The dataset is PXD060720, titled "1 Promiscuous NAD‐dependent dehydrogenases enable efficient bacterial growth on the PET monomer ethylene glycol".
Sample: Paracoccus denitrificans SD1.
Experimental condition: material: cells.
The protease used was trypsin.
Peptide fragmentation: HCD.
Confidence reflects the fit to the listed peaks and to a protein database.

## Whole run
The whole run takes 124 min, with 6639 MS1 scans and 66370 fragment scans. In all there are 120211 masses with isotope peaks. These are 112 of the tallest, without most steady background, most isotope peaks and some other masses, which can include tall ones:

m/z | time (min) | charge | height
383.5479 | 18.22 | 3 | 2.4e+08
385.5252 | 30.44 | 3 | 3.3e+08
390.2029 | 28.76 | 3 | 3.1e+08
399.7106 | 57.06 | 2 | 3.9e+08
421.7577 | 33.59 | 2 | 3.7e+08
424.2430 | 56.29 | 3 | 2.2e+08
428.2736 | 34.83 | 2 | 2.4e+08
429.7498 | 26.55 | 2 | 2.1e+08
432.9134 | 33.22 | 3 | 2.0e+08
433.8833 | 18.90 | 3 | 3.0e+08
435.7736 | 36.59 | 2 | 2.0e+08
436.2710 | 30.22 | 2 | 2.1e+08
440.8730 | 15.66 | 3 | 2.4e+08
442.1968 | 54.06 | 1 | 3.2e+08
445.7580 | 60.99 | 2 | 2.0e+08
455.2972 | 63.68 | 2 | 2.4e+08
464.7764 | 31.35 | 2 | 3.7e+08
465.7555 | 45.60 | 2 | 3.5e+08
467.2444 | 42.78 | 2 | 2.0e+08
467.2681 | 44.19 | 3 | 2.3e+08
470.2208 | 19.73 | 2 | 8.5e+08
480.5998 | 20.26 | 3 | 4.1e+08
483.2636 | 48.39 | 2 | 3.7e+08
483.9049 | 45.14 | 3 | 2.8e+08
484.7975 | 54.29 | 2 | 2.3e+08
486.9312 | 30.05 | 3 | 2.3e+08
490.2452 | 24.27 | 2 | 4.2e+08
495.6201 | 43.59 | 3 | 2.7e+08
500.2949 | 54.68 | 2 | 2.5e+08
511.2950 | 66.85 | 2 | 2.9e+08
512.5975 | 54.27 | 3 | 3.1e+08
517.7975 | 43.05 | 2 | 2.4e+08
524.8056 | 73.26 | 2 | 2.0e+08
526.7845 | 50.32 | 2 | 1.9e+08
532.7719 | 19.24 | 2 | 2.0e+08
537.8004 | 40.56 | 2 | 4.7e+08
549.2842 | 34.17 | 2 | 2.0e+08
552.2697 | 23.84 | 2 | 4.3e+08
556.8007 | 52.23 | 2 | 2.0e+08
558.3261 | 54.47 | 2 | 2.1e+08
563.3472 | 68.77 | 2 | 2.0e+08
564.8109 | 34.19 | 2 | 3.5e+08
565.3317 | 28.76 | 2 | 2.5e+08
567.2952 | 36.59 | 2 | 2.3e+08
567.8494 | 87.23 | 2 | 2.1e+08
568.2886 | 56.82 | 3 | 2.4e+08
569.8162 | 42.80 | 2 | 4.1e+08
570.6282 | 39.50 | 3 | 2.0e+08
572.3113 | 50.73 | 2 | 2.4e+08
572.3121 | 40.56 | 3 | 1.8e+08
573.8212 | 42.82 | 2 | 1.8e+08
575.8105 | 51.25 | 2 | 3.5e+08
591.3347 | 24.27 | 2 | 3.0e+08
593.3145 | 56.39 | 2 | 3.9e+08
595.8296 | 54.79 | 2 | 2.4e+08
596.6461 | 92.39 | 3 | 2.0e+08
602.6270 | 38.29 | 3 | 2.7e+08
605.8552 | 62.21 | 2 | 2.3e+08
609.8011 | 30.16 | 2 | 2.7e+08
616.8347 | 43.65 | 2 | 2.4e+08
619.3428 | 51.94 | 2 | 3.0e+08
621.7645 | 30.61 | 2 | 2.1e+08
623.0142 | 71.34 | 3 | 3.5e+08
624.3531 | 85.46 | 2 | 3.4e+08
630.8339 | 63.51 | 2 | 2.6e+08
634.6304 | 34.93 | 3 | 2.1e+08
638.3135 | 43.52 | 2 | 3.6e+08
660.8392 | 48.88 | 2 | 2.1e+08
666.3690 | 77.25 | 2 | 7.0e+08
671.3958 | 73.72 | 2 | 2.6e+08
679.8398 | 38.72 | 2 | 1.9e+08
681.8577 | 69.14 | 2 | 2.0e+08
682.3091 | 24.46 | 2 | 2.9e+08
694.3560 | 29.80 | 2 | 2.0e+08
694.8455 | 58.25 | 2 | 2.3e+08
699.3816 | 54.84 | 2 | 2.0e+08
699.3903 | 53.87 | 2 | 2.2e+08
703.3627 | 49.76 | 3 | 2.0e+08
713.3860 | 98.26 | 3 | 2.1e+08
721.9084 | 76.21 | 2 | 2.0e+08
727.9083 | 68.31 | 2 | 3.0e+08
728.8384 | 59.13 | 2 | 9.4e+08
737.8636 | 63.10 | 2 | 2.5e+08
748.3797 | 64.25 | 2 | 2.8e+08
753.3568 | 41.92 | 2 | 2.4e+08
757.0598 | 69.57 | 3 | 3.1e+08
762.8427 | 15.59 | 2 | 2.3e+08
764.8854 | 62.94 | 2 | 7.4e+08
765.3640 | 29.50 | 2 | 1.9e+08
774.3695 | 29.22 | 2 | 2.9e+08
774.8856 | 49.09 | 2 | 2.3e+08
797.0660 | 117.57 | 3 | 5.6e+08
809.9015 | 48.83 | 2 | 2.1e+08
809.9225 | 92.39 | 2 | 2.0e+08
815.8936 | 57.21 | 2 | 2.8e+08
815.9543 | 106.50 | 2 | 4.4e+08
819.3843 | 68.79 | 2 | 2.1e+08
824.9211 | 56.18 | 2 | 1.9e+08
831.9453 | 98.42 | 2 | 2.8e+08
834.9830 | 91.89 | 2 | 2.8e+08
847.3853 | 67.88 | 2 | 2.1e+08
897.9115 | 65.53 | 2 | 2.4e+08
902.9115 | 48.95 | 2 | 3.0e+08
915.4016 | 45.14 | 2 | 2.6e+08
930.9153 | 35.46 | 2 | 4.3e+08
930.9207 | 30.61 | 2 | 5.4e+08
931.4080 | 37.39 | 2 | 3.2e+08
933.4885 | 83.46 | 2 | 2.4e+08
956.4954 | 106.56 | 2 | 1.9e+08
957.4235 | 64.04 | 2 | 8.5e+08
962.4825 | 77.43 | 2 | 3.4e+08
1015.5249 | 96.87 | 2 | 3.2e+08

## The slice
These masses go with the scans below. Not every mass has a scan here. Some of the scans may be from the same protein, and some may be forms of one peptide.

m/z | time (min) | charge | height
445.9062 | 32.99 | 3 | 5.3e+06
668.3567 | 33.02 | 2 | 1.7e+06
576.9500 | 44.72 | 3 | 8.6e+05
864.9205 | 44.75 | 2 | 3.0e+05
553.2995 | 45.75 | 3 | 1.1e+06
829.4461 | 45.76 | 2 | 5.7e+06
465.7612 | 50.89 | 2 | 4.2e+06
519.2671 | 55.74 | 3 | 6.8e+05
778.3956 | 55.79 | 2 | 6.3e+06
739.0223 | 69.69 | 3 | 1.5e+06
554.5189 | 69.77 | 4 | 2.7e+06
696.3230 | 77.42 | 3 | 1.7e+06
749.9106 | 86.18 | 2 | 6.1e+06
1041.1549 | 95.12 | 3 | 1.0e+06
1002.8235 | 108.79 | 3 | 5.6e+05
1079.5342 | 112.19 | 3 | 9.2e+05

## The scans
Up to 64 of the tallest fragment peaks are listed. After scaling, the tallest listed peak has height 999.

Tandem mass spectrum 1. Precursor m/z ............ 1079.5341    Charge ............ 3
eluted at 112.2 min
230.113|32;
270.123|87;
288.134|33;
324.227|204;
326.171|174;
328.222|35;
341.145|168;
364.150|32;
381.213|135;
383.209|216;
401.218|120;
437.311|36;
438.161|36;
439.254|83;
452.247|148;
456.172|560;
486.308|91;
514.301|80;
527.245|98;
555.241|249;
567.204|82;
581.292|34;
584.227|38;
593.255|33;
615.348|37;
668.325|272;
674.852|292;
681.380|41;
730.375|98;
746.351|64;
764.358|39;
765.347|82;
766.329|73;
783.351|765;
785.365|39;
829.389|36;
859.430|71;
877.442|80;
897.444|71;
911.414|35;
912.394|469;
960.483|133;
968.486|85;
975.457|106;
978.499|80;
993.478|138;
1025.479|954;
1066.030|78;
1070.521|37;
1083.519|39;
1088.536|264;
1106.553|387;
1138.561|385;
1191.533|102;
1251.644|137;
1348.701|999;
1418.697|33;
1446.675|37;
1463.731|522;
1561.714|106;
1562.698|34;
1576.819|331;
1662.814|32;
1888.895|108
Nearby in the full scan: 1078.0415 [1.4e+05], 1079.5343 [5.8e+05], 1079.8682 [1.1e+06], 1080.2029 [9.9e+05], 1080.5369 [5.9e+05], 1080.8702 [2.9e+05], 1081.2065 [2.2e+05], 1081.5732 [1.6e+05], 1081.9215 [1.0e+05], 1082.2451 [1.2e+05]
Top candidate: WTLITDFTQPDQDVLDPLILEDSEAYAK
Confidence: near certain, 99%
Protein: Amino acid/amide ABC transporter substrate-binding protein, HAAT family (Pden_0052, A1AY25)
Fragment annotation:
230.113|32 "internal TQ";
270.123|87 "b2-H2O";
288.134|33 "b2";
324.227|204 "internal PLI";
326.171|174 "internal LDP";
328.222|35 "internal TLI";
341.145|168 "internal QPD";
364.150|32 "internal TDF";
381.213|135 "y3";
383.209|216 "b3-H2O";
401.218|120 "b3";
437.311|36 "internal PLIL";
438.161|36 "none";
439.254|83 "internal LDPL";
452.247|148 "y4";
456.172|560 "internal PDQD";
486.308|91 "a4";
514.301|80 "b4";
527.245|98 "none";
555.241|249 "internal PDQDV";
567.204|82 "none";
581.292|34 "y5";
584.227|38 "none";
593.255|33 "none";
615.348|37 "b5";
668.325|272 "y6";
674.852|292 "y12^2+";
681.380|41 "internal PLILED";
730.375|98 "b6";
746.351|64 "none";
764.358|39 "none";
765.347|82 "y7-H2O";
766.329|73 "y7-NH3";
783.351|765 "y7";
785.365|39 "none";
829.389|36 "none";
859.430|71 "b7-H2O";
877.442|80 "b7";
897.444|71 "none";
911.414|35 "none";
912.394|469 "y8";
960.483|133 "b8-H2O";
968.486|85 "none";
975.457|106 "none";
978.499|80 "b8";
993.478|138 "none";
1025.479|954 "y9";
1066.030|78 "y19^2+";
1070.521|37 "none";
1083.519|39 "none";
1088.536|264 "b9-H2O";
1106.553|387 "b9";
1138.561|385 "y10";
1191.533|102 "none";
1251.644|137 "y11";
1348.701|999 "y12";
1418.697|33 "y25^2+";
1446.675|37 "none";
1463.731|522 "y13";
1561.714|106 "b13";
1562.698|34 "none";
1576.819|331 "y14";
1662.814|32 "none";
1888.895|108 "b16"

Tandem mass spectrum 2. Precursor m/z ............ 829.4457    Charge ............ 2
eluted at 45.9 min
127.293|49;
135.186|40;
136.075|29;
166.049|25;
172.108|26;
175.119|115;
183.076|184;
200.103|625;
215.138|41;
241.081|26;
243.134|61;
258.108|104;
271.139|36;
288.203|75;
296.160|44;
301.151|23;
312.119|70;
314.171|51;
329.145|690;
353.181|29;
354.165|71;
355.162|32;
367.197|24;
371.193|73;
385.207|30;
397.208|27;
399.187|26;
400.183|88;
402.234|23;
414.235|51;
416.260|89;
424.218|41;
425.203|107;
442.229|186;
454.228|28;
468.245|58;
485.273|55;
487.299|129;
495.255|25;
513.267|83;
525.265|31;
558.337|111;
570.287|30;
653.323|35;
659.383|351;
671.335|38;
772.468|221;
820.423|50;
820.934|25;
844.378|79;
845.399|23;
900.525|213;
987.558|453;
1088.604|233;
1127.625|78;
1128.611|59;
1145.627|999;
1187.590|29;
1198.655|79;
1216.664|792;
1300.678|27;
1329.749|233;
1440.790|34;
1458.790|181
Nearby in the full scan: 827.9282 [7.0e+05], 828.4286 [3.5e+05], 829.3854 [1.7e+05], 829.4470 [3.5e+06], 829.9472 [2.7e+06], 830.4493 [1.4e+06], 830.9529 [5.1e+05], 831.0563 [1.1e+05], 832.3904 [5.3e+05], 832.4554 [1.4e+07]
Top candidate: AQELAGTSQITAAQLR
Confidence: near certain, 99%
Protein: Amino acid/amide ABC transporter substrate-binding protein, HAAT family (Pden_0052, A1AY25)
Fragment annotation:
127.293|49 "none";
135.186|40 "none";
136.075|29 "none";
166.049|25 "none";
172.108|26 "a2";
175.119|115 "y1";
183.076|184 "b2-NH3";
200.103|625 "b2";
215.138|41 "internal IT";
241.081|26 "none";
243.134|61 "internal EL";
258.108|104 "internal QE";
271.139|36 "internal AAQ";
288.203|75 "y2";
296.160|44 "internal ELA-H2O";
301.151|23 "a3";
312.119|70 "b3-NH3";
314.171|51 "internal ELA";
329.145|690 "b3";
353.181|29 "internal QEL-H2O";
354.165|71 "none";
355.162|32 "none";
367.197|24 "none";
371.193|73 "internal QEL";
385.207|30 "none";
397.208|27 "none";
399.187|26 "none";
400.183|88 "none";
402.234|23 "none";
414.235|51 "a4";
416.260|89 "y3";
424.218|41 "b4-H2O";
425.203|107 "b4-NH3";
442.229|186 "b4";
454.228|28 "none";
468.245|58 "none";
485.273|55 "y9-H2O^2+";
487.299|129 "y4";
495.255|25 "b5-H2O";
513.267|83 "b5";
525.265|31 "none";
558.337|111 "y5";
570.287|30 "b6";
653.323|35 "b7-H2O";
659.383|351 "y6";
671.335|38 "b7";
772.468|221 "y7";
820.423|50 "none";
820.934|25 "p-NH3^2+";
844.378|79 "none";
845.399|23 "none";
900.525|213 "y8";
987.558|453 "y9";
1088.604|233 "y10";
1127.625|78 "y11-H2O";
1128.611|59 "none";
1145.627|999 "y11";
1187.590|29 "none";
1198.655|79 "y12-H2O";
1216.664|792 "y12";
1300.678|27 "none";
1329.749|233 "y13";
1440.790|34 "y14-H2O";
1458.790|181 "y14"

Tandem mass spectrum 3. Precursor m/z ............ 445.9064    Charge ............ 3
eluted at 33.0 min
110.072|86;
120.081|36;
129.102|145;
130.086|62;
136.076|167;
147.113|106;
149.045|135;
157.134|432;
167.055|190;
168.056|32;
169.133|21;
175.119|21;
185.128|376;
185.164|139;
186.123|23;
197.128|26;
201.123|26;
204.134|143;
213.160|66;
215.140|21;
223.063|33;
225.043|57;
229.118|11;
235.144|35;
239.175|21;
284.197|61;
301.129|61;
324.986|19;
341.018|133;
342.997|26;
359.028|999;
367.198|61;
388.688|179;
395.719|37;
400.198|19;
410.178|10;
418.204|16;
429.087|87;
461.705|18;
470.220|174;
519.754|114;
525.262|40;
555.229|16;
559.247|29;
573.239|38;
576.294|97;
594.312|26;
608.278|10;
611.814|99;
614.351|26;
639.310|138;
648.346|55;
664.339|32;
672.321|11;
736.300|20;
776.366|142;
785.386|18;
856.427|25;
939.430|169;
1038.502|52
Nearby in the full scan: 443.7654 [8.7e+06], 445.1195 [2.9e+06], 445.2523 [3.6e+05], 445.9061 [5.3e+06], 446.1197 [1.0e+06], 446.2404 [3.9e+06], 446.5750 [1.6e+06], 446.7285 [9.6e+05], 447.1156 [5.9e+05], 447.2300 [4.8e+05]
Top candidate: IALVYHNSAYGK
Confidence: near certain, 99%
Protein: Amino acid/amide ABC transporter substrate-binding protein, HAAT family (Pden_0052, A1AY25)
Fragment annotation:
110.072|86 "Imm-H";
120.081|36 "none";
129.102|145 "y1-H2O";
130.086|62 "y1-NH3";
136.076|167 "Imm-Y";
147.113|106 "y1";
149.045|135 "none";
157.134|432 "a2";
167.055|190 "none";
168.056|32 "none";
169.133|21 "none";
175.119|21 "none";
185.128|376 "b2";
185.164|139 "internal LV-CO";
186.123|23 "y2-H2O";
197.128|26 "none";
201.123|26 "none";
204.134|143 "y2";
213.160|66 "internal LV";
215.140|21 "none";
223.063|33 "none";
225.043|57 "none";
229.118|11 "none";
235.144|35 "none";
239.175|21 "none";
284.197|61 "internal ALV";
301.129|61 "internal YH";
324.986|19 "none";
341.018|133 "none";
342.997|26 "none";
359.028|999 "none";
367.198|61 "y3";
388.688|179 "y7^2+";
395.719|37 "none";
400.198|19 "internal VYH";
410.178|10 "internal HNSA";
418.204|16 "none";
429.087|87 "none";
461.705|18 "y8-NH3^2+";
470.220|174 "y8^2+";
519.754|114 "y9^2+";
525.262|40 "y5";
555.229|16 "none";
559.247|29 "none";
573.239|38 "none";
576.294|97 "y10^2+";
594.312|26 "none";
608.278|10 "none";
611.814|99 "y11^2+";
614.351|26 "none";
639.310|138 "y6";
648.346|55 "none";
664.339|32 "none";
672.321|11 "none";
736.300|20 "none";
776.366|142 "y7";
785.386|18 "none";
856.427|25 "none";
939.430|169 "y8";
1038.502|52 "y9"

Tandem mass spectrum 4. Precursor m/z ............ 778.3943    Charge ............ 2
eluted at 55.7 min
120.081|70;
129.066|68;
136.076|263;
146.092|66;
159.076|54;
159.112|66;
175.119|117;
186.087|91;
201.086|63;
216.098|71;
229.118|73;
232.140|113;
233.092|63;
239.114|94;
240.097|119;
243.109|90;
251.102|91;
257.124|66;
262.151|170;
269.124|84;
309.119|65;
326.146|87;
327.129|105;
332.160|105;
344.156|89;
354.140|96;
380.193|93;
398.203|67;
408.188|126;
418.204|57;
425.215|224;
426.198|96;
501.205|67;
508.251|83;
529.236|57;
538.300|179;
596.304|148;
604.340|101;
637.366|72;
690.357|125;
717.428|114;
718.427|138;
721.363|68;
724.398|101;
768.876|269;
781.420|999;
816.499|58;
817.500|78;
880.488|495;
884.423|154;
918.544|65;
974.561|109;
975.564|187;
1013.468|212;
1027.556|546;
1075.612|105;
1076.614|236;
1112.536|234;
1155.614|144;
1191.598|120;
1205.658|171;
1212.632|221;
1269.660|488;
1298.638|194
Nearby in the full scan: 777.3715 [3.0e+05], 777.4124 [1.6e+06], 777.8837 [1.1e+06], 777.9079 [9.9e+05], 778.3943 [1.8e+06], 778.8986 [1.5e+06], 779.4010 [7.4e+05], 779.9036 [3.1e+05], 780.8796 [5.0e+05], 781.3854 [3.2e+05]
Top candidate: ASQGGQFVGSVLYSR
Confidence: near certain, 99%
Protein: Amino acid/amide ABC transporter substrate-binding protein, HAAT family (Pden_0052, A1AY25)
Fragment annotation:
120.081|70 "Imm-F";
129.066|68 "none";
136.076|263 "Imm-Y";
146.092|66 "none";
159.076|54 "b2";
159.112|66 "none";
175.119|117 "y1";
186.087|91 "internal QG";
201.086|63 "none";
216.098|71 "internal SQ";
229.118|73 "none";
232.140|113 "none";
233.092|63 "none";
239.114|94 "none";
240.097|119 "none";
243.109|90 "internal QGG";
251.102|91 "none";
257.124|66 "none";
262.151|170 "y2";
269.124|84 "b3-H2O";
309.119|65 "none";
326.146|87 "b4-H2O";
327.129|105 "b4-NH3";
332.160|105 "none";
344.156|89 "b4";
354.140|96 "none";
380.193|93 "none";
398.203|67 "none";
408.188|126 "y3-NH3";
418.204|57 "none";
425.215|224 "y3";
426.198|96 "none";
501.205|67 "none";
508.251|83 "none";
529.236|57 "b6";
538.300|179 "y4";
596.304|148 "none";
604.340|101 "none";
637.366|72 "y5";
690.357|125 "y13-H2O^2+";
717.428|114 "none";
718.427|138 "none";
721.363|68 "none";
724.398|101 "y6";
768.876|269 "none";
781.420|999 "y7";
816.499|58 "none";
817.500|78 "none";
880.488|495 "y8";
884.423|154 "none";
918.544|65 "none";
974.561|109 "none";
975.564|187 "none";
1013.468|212 "none";
1027.556|546 "y9";
1075.612|105 "none";
1076.614|236 "none";
1112.536|234 "none";
1155.614|144 "y10";
1191.598|120 "none";
1205.658|171 "none";
1212.632|221 "y11";
1269.660|488 "y12";
1298.638|194 "none"
Likely also present: YSVETGTVLTINTR (2+, m/z 777.41): b2 251.102, y5 604.340, y6 717.428, y7 816.499, y9 974.561, y10 1075.612

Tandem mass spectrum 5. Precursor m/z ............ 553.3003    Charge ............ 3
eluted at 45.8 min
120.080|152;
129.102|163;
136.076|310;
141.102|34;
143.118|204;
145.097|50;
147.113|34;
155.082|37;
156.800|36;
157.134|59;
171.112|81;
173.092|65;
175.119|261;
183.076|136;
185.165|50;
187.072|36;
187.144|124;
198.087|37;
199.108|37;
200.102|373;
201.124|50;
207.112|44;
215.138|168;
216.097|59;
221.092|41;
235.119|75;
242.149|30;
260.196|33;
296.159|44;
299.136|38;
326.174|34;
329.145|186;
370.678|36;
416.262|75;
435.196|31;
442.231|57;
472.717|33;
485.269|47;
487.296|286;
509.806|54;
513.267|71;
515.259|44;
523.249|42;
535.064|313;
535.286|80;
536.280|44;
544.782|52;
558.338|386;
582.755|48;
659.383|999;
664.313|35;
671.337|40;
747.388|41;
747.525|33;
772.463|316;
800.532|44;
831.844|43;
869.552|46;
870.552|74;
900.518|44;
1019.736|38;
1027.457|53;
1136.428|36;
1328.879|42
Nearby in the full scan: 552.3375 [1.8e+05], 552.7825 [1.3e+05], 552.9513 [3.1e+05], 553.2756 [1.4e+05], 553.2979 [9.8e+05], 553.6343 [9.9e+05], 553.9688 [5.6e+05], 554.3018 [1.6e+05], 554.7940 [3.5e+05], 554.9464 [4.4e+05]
Same neutral mass as scan 2, at another charge and at about the same time. The peaks in common include that scan's b7, y1, y3, y4, y5, y6, y7 and y8.
Top candidate: AQELAGTSQITAAQLR
Confidence: near certain, 99%
Protein: Amino acid/amide ABC transporter substrate-binding protein, HAAT family (Pden_0052, A1AY25)
Fragment annotation:
120.080|152 "none";
129.102|163 "none";
136.076|310 "none";
141.102|34 "none";
143.118|204 "none";
145.097|50 "internal TA-CO";
147.113|34 "none";
155.082|37 "internal TA-H2O";
156.800|36 "none";
157.134|59 "none";
171.112|81 "none";
173.092|65 "internal TA";
175.119|261 "y1";
183.076|136 "b2-NH3";
185.165|50 "none";
187.072|36 "none";
187.144|124 "internal IT-CO";
198.087|37 "internal SQ-H2O";
199.108|37 "none";
200.102|373 "b2";
201.124|50 "none";
207.112|44 "none";
215.138|168 "internal IT";
216.097|59 "internal SQ";
221.092|41 "none";
235.119|75 "none";
242.149|30 "internal QI";
260.196|33 "none";
296.159|44 "none";
299.136|38 "none";
326.174|34 "none";
329.145|186 "b3";
370.678|36 "none";
416.262|75 "y3";
435.196|31 "none";
442.231|57 "b4";
472.717|33 "none";
485.269|47 "y9-H2O^2+";
487.296|286 "y4";
509.806|54 "none";
513.267|71 "b5";
515.259|44 "none";
523.249|42 "none";
535.064|313 "none";
535.286|80 "none";
536.280|44 "none";
544.782|52 "none";
558.338|386 "y5";
582.755|48 "none";
659.383|999 "y6";
664.313|35 "none";
671.337|40 "b7";
747.388|41 "none";
747.525|33 "none";
772.463|316 "y7";
800.532|44 "none";
831.844|43 "none";
869.552|46 "none";
870.552|74 "none";
900.518|44 "y8";
1019.736|38 "none";
1027.457|53 "none";
1136.428|36 "none";
1328.879|42 "none"

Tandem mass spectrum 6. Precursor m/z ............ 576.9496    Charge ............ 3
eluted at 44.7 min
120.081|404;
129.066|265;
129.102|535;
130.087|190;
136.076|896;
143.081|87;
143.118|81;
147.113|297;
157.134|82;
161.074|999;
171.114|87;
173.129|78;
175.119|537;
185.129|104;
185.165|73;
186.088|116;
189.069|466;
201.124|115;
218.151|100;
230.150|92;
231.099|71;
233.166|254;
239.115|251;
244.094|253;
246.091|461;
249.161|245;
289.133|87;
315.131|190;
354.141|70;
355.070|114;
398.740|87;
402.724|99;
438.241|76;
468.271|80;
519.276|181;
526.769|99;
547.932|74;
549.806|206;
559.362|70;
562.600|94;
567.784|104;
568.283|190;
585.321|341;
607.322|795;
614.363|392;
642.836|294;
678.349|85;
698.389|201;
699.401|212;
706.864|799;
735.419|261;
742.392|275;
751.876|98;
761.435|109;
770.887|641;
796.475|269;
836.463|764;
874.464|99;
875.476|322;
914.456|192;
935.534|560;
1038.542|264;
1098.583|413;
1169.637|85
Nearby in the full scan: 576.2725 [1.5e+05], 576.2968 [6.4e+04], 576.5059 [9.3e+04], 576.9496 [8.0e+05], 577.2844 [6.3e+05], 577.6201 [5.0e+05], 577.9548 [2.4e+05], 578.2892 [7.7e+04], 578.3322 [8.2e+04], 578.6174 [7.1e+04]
Top candidate: GMGAGADAYVTKPFSTR
Confidence: near certain, 99%
Protein: Response regulator receiver protein (Pden_5113, A1BCC9)
Fragment annotation:
120.081|404 "Imm-F";
129.066|265 "internal GA";
129.102|535 "none";
130.087|190 "none";
136.076|896 "Imm-Y";
143.081|87 "none";
143.118|81 "none";
147.113|297 "none";
157.134|82 "none";
161.074|999 "a2";
171.114|87 "none";
173.129|78 "internal VT-CO";
175.119|537 "y1";
185.129|104 "none";
185.165|73 "none";
186.088|116 "internal GAG";
189.069|466 "b2";
201.124|115 "internal VT";
218.151|100 "none";
230.150|92 "internal TK";
231.099|71 "none";
233.166|254 "none";
239.115|251 "none";
244.094|253 "internal GAD";
246.091|461 "b3";
249.161|245 "none";
289.133|87 "none";
315.131|190 "internal AGAD";
354.141|70 "none";
355.070|114 "none";
398.740|87 "none";
402.724|99 "none";
438.241|76 "none";
468.271|80 "y8^2+";
519.276|181 "none";
526.769|99 "none";
547.932|74 "none";
549.806|206 "y9^2+";
559.362|70 "none";
562.600|94 "none";
567.784|104 "none";
568.283|190 "none";
585.321|341 "y10^2+";
607.322|795 "y5";
614.363|392 "none";
642.836|294 "y11^2+";
678.349|85 "y12^2+";
698.389|201 "none";
699.401|212 "none";
706.864|799 "y13^2+";
735.419|261 "y6";
742.392|275 "y14^2+";
751.876|98 "none";
761.435|109 "none";
770.887|641 "y15^2+";
796.475|269 "none";
836.463|764 "y7";
874.464|99 "none";
875.476|322 "none";
914.456|192 "none";
935.534|560 "y8";
1038.542|264 "none";
1098.583|413 "y9";
1169.637|85 "y10"

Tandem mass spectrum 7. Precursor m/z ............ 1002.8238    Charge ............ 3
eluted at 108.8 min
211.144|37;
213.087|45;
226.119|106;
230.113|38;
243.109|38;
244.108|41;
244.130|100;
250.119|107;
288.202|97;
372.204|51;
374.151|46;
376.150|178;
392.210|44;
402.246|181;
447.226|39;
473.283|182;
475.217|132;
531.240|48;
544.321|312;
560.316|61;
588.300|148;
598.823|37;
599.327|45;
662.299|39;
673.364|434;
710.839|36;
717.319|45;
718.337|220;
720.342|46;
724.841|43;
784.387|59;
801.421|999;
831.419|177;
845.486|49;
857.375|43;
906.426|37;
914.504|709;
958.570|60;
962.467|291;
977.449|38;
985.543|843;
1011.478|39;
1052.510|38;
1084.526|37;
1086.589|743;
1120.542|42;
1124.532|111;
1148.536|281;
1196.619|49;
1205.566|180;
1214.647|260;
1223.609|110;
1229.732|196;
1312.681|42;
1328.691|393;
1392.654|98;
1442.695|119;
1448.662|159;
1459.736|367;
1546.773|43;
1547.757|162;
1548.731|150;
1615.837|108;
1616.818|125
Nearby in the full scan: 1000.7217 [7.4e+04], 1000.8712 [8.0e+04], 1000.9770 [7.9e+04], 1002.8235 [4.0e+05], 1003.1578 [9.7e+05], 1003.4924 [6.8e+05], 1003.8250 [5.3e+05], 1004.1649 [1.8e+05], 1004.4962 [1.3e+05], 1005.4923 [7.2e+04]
Top candidate: DKPDYVLMWGWGVMNQTAIQEAANIR
Confidence: near certain, 99%
Protein: Amino acid/amide ABC transporter substrate-binding protein, HAAT family (Pden_0052, A1AY25)
Fragment annotation:
211.144|37 "none";
213.087|45 "internal PD";
226.119|106 "b2-H2O";
230.113|38 "internal QT";
243.109|38 "internal NQ";
244.108|41 "internal WG";
244.130|100 "b2";
250.119|107 "none";
288.202|97 "y2";
372.204|51 "none";
374.151|46 "internal MNQ";
376.150|178 "internal PDY";
392.210|44 "y7-H2O^2+";
402.246|181 "y3";
447.226|39 "none";
473.283|182 "y4";
475.217|132 "internal PDYV";
531.240|48 "none";
544.321|312 "y5";
560.316|61 "none";
588.300|148 "internal PDYVL";
598.823|37 "y11-H2O^2+";
599.327|45 "y11-H2O^2+ isotope";
662.299|39 "none";
673.364|434 "y6";
710.839|36 "none";
717.319|45 "none";
718.337|220 "b6";
720.342|46 "none";
724.841|43 "b12^2+";
784.387|59 "y7-NH3";
801.421|999 "y7";
831.419|177 "b7";
845.486|49 "none";
857.375|43 "none";
906.426|37 "none";
914.504|709 "y8";
958.570|60 "none";
962.467|291 "b8";
977.449|38 "none";
985.543|843 "y9";
1011.478|39 "b17^2+";
1052.510|38 "none";
1084.526|37 "none";
1086.589|743 "y10";
1120.542|42 "a9";
1124.532|111 "none";
1148.536|281 "b9";
1196.619|49 "none";
1205.566|180 "b10";
1214.647|260 "y11";
1223.609|110 "none";
1229.732|196 "none";
1312.681|42 "none";
1328.691|393 "y12";
1392.654|98 "none";
1442.695|119 "y13-NH3";
1448.662|159 "b12";
1459.736|367 "y13";
1546.773|43 "none";
1547.757|162 "none";
1548.731|150 "none";
1615.837|108 "y15";
1616.818|125 "none"

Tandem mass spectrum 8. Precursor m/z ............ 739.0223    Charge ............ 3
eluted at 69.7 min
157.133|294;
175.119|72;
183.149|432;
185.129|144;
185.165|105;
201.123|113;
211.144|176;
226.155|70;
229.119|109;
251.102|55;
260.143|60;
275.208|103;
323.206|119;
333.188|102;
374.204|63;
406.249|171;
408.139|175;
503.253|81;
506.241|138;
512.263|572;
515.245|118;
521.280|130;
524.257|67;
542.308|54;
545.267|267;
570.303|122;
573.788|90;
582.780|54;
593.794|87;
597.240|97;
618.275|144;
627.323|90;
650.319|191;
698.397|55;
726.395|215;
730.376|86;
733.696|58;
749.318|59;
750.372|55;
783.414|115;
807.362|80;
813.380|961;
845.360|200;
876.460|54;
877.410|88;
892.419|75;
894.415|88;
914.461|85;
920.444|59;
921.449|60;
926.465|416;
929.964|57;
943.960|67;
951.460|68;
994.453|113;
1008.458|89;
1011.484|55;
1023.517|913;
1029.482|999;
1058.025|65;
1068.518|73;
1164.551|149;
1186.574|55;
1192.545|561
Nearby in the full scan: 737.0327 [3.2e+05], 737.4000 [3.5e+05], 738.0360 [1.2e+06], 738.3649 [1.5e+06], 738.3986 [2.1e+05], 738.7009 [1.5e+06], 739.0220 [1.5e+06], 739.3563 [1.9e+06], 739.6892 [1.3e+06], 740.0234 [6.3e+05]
Top candidate: ALTFHGVGMDYPIYEDMKK
Confidence: near certain, 99%
Protein: Amino acid/amide ABC transporter substrate-binding protein, HAAT family (Pden_0052, A1AY25)
Fragment annotation:
157.133|294 "a2";
175.119|72 "none";
183.149|432 "internal PI-CO";
185.129|144 "b2";
185.165|105 "none";
201.123|113 "none";
211.144|176 "internal PI";
226.155|70 "none";
229.119|109 "none";
251.102|55 "none";
260.143|60 "internal MK";
275.208|103 "y2";
323.206|119 "none";
333.188|102 "none";
374.204|63 "internal YPI";
406.249|171 "y3";
408.139|175 "internal YED";
503.253|81 "y8-H2O^2+";
506.241|138 "b10-H2O^2+";
512.263|572 "y8^2+";
515.245|118 "b10^2+";
521.280|130 "y4";
524.257|67 "none";
542.308|54 "a5";
545.267|267 "none";
570.303|122 "b5";
573.788|90 "none";
582.780|54 "none";
593.794|87 "y9^2+";
597.240|97 "none";
618.275|144 "internal PIYED";
627.323|90 "b6";
650.319|191 "y5";
698.397|55 "a7";
726.395|215 "b7";
730.376|86 "none";
733.696|58 "none";
749.318|59 "internal PIYEDM";
750.372|55 "none";
783.414|115 "b8";
807.362|80 "none";
813.380|961 "y6";
845.360|200 "none";
876.460|54 "none";
877.410|88 "none";
892.419|75 "none";
894.415|88 "none";
914.461|85 "b9";
920.444|59 "none";
921.449|60 "none";
926.465|416 "y7";
929.964|57 "none";
943.960|67 "none";
951.460|68 "none";
994.453|113 "none";
1008.458|89 "none";
1011.484|55 "none";
1023.517|913 "y8";
1029.482|999 "b10";
1058.025|65 "none";
1068.518|73 "none";
1164.551|149 "a11";
1186.574|55 "y9";
1192.545|561 "b11"

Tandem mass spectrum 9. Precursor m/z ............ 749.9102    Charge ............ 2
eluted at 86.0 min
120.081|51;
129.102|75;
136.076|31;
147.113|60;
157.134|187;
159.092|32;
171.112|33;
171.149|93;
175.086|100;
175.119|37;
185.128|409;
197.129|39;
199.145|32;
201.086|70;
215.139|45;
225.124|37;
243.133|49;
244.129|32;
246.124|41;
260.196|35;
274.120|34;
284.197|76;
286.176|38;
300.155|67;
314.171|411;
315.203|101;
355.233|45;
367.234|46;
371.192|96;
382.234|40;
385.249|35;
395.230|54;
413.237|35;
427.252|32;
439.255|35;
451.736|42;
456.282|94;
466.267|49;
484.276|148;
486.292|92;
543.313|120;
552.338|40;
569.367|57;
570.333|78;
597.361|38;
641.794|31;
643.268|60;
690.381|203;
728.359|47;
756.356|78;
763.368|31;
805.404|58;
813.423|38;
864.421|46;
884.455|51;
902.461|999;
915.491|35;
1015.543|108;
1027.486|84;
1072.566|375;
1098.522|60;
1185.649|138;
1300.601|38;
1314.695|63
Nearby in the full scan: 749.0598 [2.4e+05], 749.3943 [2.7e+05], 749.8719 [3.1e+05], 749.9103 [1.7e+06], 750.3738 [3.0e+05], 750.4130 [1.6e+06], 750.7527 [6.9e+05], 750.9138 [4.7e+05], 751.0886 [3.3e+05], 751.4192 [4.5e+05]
Top candidate: LAELGLPDFGPEIK
Confidence: near certain, 99%
Protein: Amino acid/amide ABC transporter substrate-binding protein, HAAT family (Pden_0052, A1AY25)
Fragment annotation:
120.081|51 "Imm-F";
129.102|75 "y1-H2O";
136.076|31 "none";
147.113|60 "y1";
157.134|187 "a2";
159.092|32 "none";
171.112|33 "internal LG";
171.149|93 "none";
175.086|100 "none";
175.119|37 "none";
185.128|409 "b2";
197.129|39 "none";
199.145|32 "none";
201.086|70 "internal AE";
215.139|45 "internal EL-CO";
225.124|37 "internal EL-H2O";
243.133|49 "internal EL";
244.129|32 "none";
246.124|41 "none";
260.196|35 "y2";
274.120|34 "none";
284.197|76 "internal LGL";
286.176|38 "a3";
300.155|67 "internal ELG";
314.171|411 "b3";
315.203|101 "none";
355.233|45 "none";
367.234|46 "none";
371.192|96 "internal AELG";
382.234|40 "none";
385.249|35 "none";
395.230|54 "none";
413.237|35 "internal ELGL";
427.252|32 "b4";
439.255|35 "none";
451.736|42 "y8^2+";
456.282|94 "a5";
466.267|49 "b5-H2O";
484.276|148 "b5";
486.292|92 "y4";
543.313|120 "y5";
552.338|40 "none";
569.367|57 "a6";
570.333|78 "none";
597.361|38 "b6";
641.794|31 "none";
643.268|60 "internal PDFGPE";
690.381|203 "y6";
728.359|47 "none";
756.356|78 "none";
763.368|31 "none";
805.404|58 "y7";
813.423|38 "none";
864.421|46 "none";
884.455|51 "y8-H2O";
902.461|999 "y8";
915.491|35 "none";
1015.543|108 "y9";
1027.486|84 "none";
1072.566|375 "y10";
1098.522|60 "none";
1185.649|138 "y11";
1300.601|38 "none";
1314.695|63 "y12"

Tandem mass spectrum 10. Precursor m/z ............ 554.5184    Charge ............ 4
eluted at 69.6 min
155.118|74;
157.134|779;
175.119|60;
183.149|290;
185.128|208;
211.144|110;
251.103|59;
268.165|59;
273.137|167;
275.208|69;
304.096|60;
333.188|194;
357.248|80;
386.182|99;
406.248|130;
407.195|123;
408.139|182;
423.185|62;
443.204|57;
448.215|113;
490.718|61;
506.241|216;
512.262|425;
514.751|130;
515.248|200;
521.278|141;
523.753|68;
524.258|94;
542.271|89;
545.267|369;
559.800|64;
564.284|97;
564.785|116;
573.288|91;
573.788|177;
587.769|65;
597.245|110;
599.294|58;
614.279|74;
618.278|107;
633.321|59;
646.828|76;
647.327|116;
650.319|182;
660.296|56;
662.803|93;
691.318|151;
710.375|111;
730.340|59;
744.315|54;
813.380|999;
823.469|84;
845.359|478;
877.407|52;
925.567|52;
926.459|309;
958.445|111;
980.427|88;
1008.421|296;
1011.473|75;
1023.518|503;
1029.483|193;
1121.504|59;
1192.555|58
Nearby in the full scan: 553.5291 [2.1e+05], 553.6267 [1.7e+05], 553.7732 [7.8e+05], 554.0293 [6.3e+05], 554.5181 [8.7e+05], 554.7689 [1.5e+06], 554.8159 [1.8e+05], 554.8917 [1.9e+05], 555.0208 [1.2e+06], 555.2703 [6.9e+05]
The same neutral mass as scan 8, at another charge and at about the same time. The peaks in common include scan 8's y2, y3, y4, y5, y6, y7, y8 and y8^2+.
Top candidate: ALTFHGVGMDYPIYEDMKK
Confidence: near certain, 99%
Protein: Amino acid/amide ABC transporter substrate-binding protein, HAAT family (Pden_0052, A1AY25)
Fragment annotation:
155.118|74 "none";
157.134|779 "a2";
175.119|60 "none";
183.149|290 "internal PI-CO";
185.128|208 "b2";
211.144|110 "internal PI";
251.103|59 "none";
268.165|59 "b3-H2O";
273.137|167 "none";
275.208|69 "y2";
304.096|60 "internal GMD";
333.188|194 "none";
357.248|80 "none";
386.182|99 "internal TFH";
406.248|130 "y3";
407.195|123 "y6^2+";
408.139|182 "internal YED";
423.185|62 "none";
443.204|57 "internal TFHG";
448.215|113 "none";
490.718|61 "none";
506.241|216 "b10-H2O^2+";
512.262|425 "y8^2+";
514.751|130 "none";
515.248|200 "b10^2+";
521.278|141 "y4";
523.753|68 "none";
524.258|94 "none";
542.271|89 "none";
545.267|369 "none";
559.800|64 "none";
564.284|97 "none";
564.785|116 "none";
573.288|91 "none";
573.788|177 "none";
587.769|65 "b11-H2O^2+";
597.245|110 "none";
599.294|58 "none";
614.279|74 "none";
618.278|107 "internal PIYED";
633.321|59 "none";
646.828|76 "none";
647.327|116 "none";
650.319|182 "y5";
660.296|56 "none";
662.803|93 "none";
691.318|151 "none";
710.375|111 "none";
730.340|59 "none";
744.315|54 "none";
813.380|999 "y6";
823.469|84 "none";
845.359|478 "none";
877.407|52 "none";
925.567|52 "none";
926.459|309 "y7";
958.445|111 "none";
980.427|88 "none";
1008.421|296 "none";
1011.473|75 "b10-H2O";
1023.518|503 "y8";
1029.483|193 "b10";
1121.504|59 "none";
1192.555|58 "b11"

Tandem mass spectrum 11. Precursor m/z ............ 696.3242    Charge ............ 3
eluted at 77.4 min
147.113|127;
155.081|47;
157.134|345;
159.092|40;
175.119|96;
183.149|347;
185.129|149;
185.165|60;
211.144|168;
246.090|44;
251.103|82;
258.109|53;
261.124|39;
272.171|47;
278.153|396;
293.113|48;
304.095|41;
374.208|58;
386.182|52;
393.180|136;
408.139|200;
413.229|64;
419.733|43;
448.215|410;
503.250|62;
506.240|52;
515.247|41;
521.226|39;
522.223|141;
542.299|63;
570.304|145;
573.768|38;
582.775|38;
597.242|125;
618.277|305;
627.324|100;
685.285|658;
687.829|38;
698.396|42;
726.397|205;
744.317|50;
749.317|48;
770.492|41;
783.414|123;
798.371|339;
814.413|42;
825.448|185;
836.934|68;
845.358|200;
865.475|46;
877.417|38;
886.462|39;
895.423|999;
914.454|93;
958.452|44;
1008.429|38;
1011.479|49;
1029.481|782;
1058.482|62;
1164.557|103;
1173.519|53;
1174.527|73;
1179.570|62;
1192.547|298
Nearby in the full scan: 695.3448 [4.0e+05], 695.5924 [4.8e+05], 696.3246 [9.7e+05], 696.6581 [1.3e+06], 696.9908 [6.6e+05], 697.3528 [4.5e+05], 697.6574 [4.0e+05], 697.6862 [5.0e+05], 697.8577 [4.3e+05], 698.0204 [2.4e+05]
Against scan 10, the neutral mass is about 128.09 Da lighter. Shared peaks include that scan's b2, b10, b10^2+ and b11. Shifted by that mass: that scan's y2 to 147.113 (y1 here), y3 to 278.153 (y2 here), y4 to 393.180 (y3 here), y5 to 522.223 (y4 here), y6 to 685.285 (y5 here).
Top candidate: ALTFHGVGMDYPIYEDMK
Confidence: near certain, 99%
Protein: Amino acid/amide ABC transporter substrate-binding protein, HAAT family (Pden_0052, A1AY25)
Fragment annotation:
147.113|127 "y1";
155.081|47 "none";
157.134|345 "a2";
159.092|40 "none";
175.119|96 "none";
183.149|347 "internal PI-CO";
185.129|149 "b2";
185.165|60 "none";
211.144|168 "internal PI";
246.090|44 "none";
251.103|82 "none";
258.109|53 "none";
261.124|39 "y2-NH3";
272.171|47 "none";
278.153|396 "y2";
293.113|48 "internal YE";
304.095|41 "internal GMD";
374.208|58 "internal YPI";
386.182|52 "internal TFH";
393.180|136 "y3";
408.139|200 "internal YED";
413.229|64 "none";
419.733|43 "none";
448.215|410 "y7^2+";
503.250|62 "internal PIYE";
506.240|52 "b10-H2O^2+";
515.247|41 "b10^2+";
521.226|39 "internal IYED";
522.223|141 "y4";
542.299|63 "none";
570.304|145 "b5";
573.768|38 "none";
582.775|38 "none";
597.242|125 "none";
618.277|305 "internal PIYED";
627.324|100 "b6";
685.285|658 "y5";
687.829|38 "none";
698.396|42 "a7";
726.397|205 "b7";
744.317|50 "none";
749.317|48 "internal PIYEDM";
770.492|41 "none";
783.414|123 "b8";
798.371|339 "y6";
814.413|42 "none";
825.448|185 "none";
836.934|68 "none";
845.358|200 "none";
865.475|46 "none";
877.417|38 "y7-H2O";
886.462|39 "a9";
895.423|999 "y7";
914.454|93 "b9";
958.452|44 "none";
1008.429|38 "none";
1011.479|49 "b10-H2O";
1029.481|782 "b10";
1058.482|62 "y8";
1164.557|103 "a11";
1173.519|53 "y9";
1174.527|73 "b11-H2O";
1179.570|62 "none";
1192.547|298 "b11"

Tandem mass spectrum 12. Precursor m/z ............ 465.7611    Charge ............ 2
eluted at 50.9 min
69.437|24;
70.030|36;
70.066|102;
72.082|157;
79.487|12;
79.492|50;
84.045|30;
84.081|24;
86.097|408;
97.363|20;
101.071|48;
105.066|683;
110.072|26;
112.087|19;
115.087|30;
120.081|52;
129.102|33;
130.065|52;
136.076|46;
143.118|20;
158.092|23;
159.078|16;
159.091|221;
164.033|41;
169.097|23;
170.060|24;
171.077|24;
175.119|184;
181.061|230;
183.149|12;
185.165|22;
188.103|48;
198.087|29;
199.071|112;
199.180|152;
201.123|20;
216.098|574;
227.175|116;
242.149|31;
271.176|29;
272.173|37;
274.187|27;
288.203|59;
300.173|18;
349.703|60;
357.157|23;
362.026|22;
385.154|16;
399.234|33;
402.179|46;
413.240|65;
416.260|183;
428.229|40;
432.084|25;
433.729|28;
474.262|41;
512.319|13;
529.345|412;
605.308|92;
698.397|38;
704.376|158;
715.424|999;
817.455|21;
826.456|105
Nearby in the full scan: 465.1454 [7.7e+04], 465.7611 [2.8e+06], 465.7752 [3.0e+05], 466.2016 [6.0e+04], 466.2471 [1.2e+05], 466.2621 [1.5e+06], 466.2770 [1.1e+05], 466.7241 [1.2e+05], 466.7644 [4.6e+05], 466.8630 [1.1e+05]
Top candidate: SQWLQIR
Confidence: near certain, 99%
Protein: Amino acid/amide ABC transporter substrate-binding protein, HAAT family (Pden_0052, A1AY25)
Fragment annotation:
69.437|24 "none";
70.030|36 "none";
70.066|102 "none";
72.082|157 "none";
79.487|12 "none";
79.492|50 "none";
84.045|30 "Imm-Q-NH3";
84.081|24 "none";
86.097|408 "Imm-L/I";
97.363|20 "none";
101.071|48 "Imm-Q";
105.066|683 "none";
110.072|26 "none";
112.087|19 "Imm-R-NH3";
115.087|30 "none";
120.081|52 "none";
129.102|33 "none";
130.065|52 "none";
136.076|46 "none";
143.118|20 "none";
158.092|23 "y1-NH3";
159.078|16 "none";
159.091|221 "Imm-W";
164.033|41 "none";
169.097|23 "none";
170.060|24 "none";
171.077|24 "none";
175.119|184 "y1";
181.061|230 "none";
183.149|12 "none";
185.165|22 "none";
188.103|48 "a2";
198.087|29 "b2-H2O";
199.071|112 "b2-NH3";
199.180|152 "none";
201.123|20 "none";
216.098|574 "b2";
227.175|116 "none";
242.149|31 "internal LQ";
271.176|29 "y2-NH3";
272.173|37 "none";
274.187|27 "none";
288.203|59 "y2";
300.173|18 "none";
349.703|60 "y5-NH3^2+";
357.157|23 "none";
362.026|22 "none";
385.154|16 "b3-NH3";
399.234|33 "y3-NH3";
402.179|46 "b3";
413.240|65 "none";
416.260|183 "y3";
428.229|40 "internal QWL";
432.084|25 "none";
433.729|28 "none";
474.262|41 "none";
512.319|13 "y4-NH3";
529.345|412 "y4";
605.308|92 "none";
698.397|38 "y5-NH3";
704.376|158 "none";
715.424|999 "y5";
817.455|21 "none";
826.456|105 "y6-NH3"

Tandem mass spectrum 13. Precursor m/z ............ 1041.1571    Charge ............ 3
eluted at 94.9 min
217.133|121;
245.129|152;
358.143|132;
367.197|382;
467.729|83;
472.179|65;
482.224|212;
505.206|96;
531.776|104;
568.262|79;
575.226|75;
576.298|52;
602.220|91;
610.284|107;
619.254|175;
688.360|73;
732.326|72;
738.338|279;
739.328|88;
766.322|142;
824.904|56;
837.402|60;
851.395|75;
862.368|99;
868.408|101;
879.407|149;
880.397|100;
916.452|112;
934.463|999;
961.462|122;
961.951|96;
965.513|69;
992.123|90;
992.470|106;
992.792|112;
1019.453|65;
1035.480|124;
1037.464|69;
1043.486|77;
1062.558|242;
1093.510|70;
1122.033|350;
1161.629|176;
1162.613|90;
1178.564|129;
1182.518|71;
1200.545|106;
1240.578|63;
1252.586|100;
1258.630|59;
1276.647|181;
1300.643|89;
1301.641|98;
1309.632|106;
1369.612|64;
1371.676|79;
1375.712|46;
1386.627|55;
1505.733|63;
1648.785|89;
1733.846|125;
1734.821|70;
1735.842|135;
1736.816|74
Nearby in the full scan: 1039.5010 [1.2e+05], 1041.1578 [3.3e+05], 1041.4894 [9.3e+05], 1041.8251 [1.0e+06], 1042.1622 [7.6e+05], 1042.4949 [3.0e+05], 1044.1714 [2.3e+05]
Top candidate: FPMENFIGTYWSGSEVDVKPVGAGAN[+0.9840]GYK
Confidence: near certain, 99%
Protein: Amino acid/amide ABC transporter substrate-binding protein, HAAT family (Pden_0052, A1AY25)
Fragment annotation:
217.133|121 "a2";
245.129|152 "b2";
358.143|132 "internal PME";
367.197|382 "y3";
467.729|83 "y10^2+";
472.179|65 "none";
482.224|212 "y4";
505.206|96 "b4";
531.776|104 "y11^2+";
568.262|79 "none";
575.226|75 "none";
576.298|52 "none";
602.220|91 "b5-NH3";
610.284|107 "y6";
619.254|175 "b5";
688.360|73 "y14^2+";
732.326|72 "none";
738.338|279 "y8";
739.328|88 "none";
766.322|142 "b6";
824.904|56 "y17^2+";
837.402|60 "y9";
851.395|75 "none";
862.368|99 "b7-NH3";
868.408|101 "none";
879.407|149 "b7";
880.397|100 "none";
916.452|112 "none";
934.463|999 "y10";
961.462|122 "y19^2+";
961.951|96 "none";
965.513|69 "none";
992.123|90 "none";
992.470|106 "none";
992.792|112 "none";
1019.453|65 "b9-H2O";
1035.480|124 "p-NH3^3+";
1037.464|69 "b9";
1043.486|77 "none";
1062.558|242 "y11";
1093.510|70 "y21^2+";
1122.033|350 "y22^2+";
1161.629|176 "y12";
1162.613|90 "none";
1178.564|129 "y23^2+";
1182.518|71 "b10-H2O";
1200.545|106 "b10";
1240.578|63 "none";
1252.586|100 "none";
1258.630|59 "y13-H2O";
1276.647|181 "y13";
1300.643|89 "y25-NH3^2+";
1301.641|98 "none";
1309.632|106 "none";
1369.612|64 "b11-NH3";
1371.676|79 "none";
1375.712|46 "y14";
1386.627|55 "b11";
1505.733|63 "none";
1648.785|89 "y17";
1733.846|125 "none";
1734.821|70 "none";
1735.842|135 "y18";
1736.816|74 "none"

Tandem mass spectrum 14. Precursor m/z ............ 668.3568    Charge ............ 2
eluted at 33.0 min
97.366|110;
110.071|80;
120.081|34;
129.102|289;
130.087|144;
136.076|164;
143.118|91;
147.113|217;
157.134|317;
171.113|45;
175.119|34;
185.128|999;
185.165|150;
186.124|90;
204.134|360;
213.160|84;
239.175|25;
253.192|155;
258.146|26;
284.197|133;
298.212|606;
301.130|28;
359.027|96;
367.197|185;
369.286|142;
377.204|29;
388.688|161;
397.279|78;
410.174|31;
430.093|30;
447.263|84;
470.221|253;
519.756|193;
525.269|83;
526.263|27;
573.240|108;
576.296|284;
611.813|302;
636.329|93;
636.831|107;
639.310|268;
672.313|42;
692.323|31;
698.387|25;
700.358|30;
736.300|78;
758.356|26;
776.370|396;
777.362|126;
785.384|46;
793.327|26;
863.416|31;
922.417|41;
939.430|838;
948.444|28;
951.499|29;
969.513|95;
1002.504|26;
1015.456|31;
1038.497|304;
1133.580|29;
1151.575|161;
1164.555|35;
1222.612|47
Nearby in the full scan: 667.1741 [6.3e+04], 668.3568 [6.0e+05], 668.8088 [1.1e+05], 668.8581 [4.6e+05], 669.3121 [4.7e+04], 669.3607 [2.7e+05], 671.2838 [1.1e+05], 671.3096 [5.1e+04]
The same neutral mass as scan 3, in a different charge state and at about the same time. Shared peaks include scan 3's y7, y7^2+, y8, y8^2+, y9, y9^2+, y10^2+ and y11^2+.
Top candidate: IALVYHNSAYGK
Confidence: near certain, 99%
Protein: Amino acid/amide ABC transporter substrate-binding protein, HAAT family (Pden_0052, A1AY25)
Fragment annotation:
97.366|110 "none";
110.071|80 "Imm-H";
120.081|34 "none";
129.102|289 "y1-H2O";
130.087|144 "y1-NH3";
136.076|164 "Imm-Y";
143.118|91 "none";
147.113|217 "y1";
157.134|317 "a2";
171.113|45 "none";
175.119|34 "none";
185.128|999 "b2";
185.165|150 "internal LV-CO";
186.124|90 "y2-H2O";
204.134|360 "y2";
213.160|84 "internal LV";
239.175|25 "none";
253.192|155 "none";
258.146|26 "none";
284.197|133 "internal ALV";
298.212|606 "b3";
301.130|28 "internal YH";
359.027|96 "none";
367.197|185 "y3";
369.286|142 "a4";
377.204|29 "none";
388.688|161 "y7^2+";
397.279|78 "b4";
410.174|31 "none";
430.093|30 "none";
447.263|84 "internal ALVY";
470.221|253 "y8^2+";
519.756|193 "y9^2+";
525.269|83 "y5";
526.263|27 "none";
573.240|108 "none";
576.296|284 "y10^2+";
611.813|302 "y11^2+";
636.329|93 "none";
636.831|107 "none";
639.310|268 "y6";
672.313|42 "none";
692.323|31 "none";
698.387|25 "none";
700.358|30 "none";
736.300|78 "none";
758.356|26 "y7-H2O";
776.370|396 "y7";
777.362|126 "none";
785.384|46 "none";
793.327|26 "none";
863.416|31 "none";
922.417|41 "y8-NH3";
939.430|838 "y8";
948.444|28 "none";
951.499|29 "b9-H2O";
969.513|95 "b9";
1002.504|26 "none";
1015.456|31 "none";
1038.497|304 "y9";
1133.580|29 "y10-H2O";
1151.575|161 "y10";
1164.555|35 "none";
1222.612|47 "y11"
Likely also present: VASSQGIWETEK (2+, m/z 667.83): b2 171.113, b3 258.146, y3 377.204, y5 692.323, y10 1164.555

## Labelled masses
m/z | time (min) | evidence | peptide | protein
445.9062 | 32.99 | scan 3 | IALVYHNSAYGK | Amino acid/amide ABC transporter substrate-binding protein, HAAT family (A1AY25)
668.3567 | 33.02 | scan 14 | IALVYHNSAYGK | Amino acid/amide ABC transporter substrate-binding protein, HAAT family (A1AY25)
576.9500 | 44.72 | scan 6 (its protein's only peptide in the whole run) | GMGAGADAYVTKPFSTR | Response regulator receiver protein (A1BCC9) (rests on one peptide)
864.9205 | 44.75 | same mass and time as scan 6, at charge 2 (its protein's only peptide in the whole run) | GMGAGADAYVTKPFSTR | Response regulator receiver protein (A1BCC9) (rests on one peptide)
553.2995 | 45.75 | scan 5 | AQELAGTSQITAAQLR | Amino acid/amide ABC transporter substrate-binding protein, HAAT family (A1AY25)
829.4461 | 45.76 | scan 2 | AQELAGTSQITAAQLR | Amino acid/amide ABC transporter substrate-binding protein, HAAT family (A1AY25)
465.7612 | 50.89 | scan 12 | SQWLQIR | Amino acid/amide ABC transporter substrate-binding protein, HAAT family (A1AY25)
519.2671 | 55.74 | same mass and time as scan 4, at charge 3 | ASQGGQFVGSVLYSR | Amino acid/amide ABC transporter substrate-binding protein, HAAT family (A1AY25)
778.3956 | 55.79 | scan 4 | ASQGGQFVGSVLYSR | Amino acid/amide ABC transporter substrate-binding protein, HAAT family (A1AY25)
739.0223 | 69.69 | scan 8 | ALTFHGVGMDYPIYEDMKK | Amino acid/amide ABC transporter substrate-binding protein, HAAT family (A1AY25)
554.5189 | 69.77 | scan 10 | ALTFHGVGMDYPIYEDMKK | Amino acid/amide ABC transporter substrate-binding protein, HAAT family (A1AY25)
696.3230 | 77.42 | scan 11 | ALTFHGVGMDYPIYEDMK | Amino acid/amide ABC transporter substrate-binding protein, HAAT family (A1AY25)
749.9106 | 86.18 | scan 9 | LAELGLPDFGPEIK | Amino acid/amide ABC transporter substrate-binding protein, HAAT family (A1AY25)
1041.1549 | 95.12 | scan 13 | FPMENFIGTYWSGSEVDVKPVGAGAN[+0.9840]GYK | Amino acid/amide ABC transporter substrate-binding protein, HAAT family (A1AY25)
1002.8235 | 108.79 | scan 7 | DKPDYVLMWGWGVMNQTAIQEAANIR | Amino acid/amide ABC transporter substrate-binding protein, HAAT family (A1AY25)
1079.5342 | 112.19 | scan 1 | WTLITDFTQPDQDVLDPLILEDSEAYAK | Amino acid/amide ABC transporter substrate-binding protein, HAAT family (A1AY25)

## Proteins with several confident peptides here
- Scans 1, 2, 3, 4, 5, 7, 8, 9, 10, 11, 12, 13 and 14: 10 peptides of Amino acid/amide ABC transporter substrate-binding protein, HAAT family (Pden_0052, A1AY25). These scans cover residues 166-177, 208-214, 216-289, 297-311, 326-341, 354-367 and 391-418 of its 426 residues.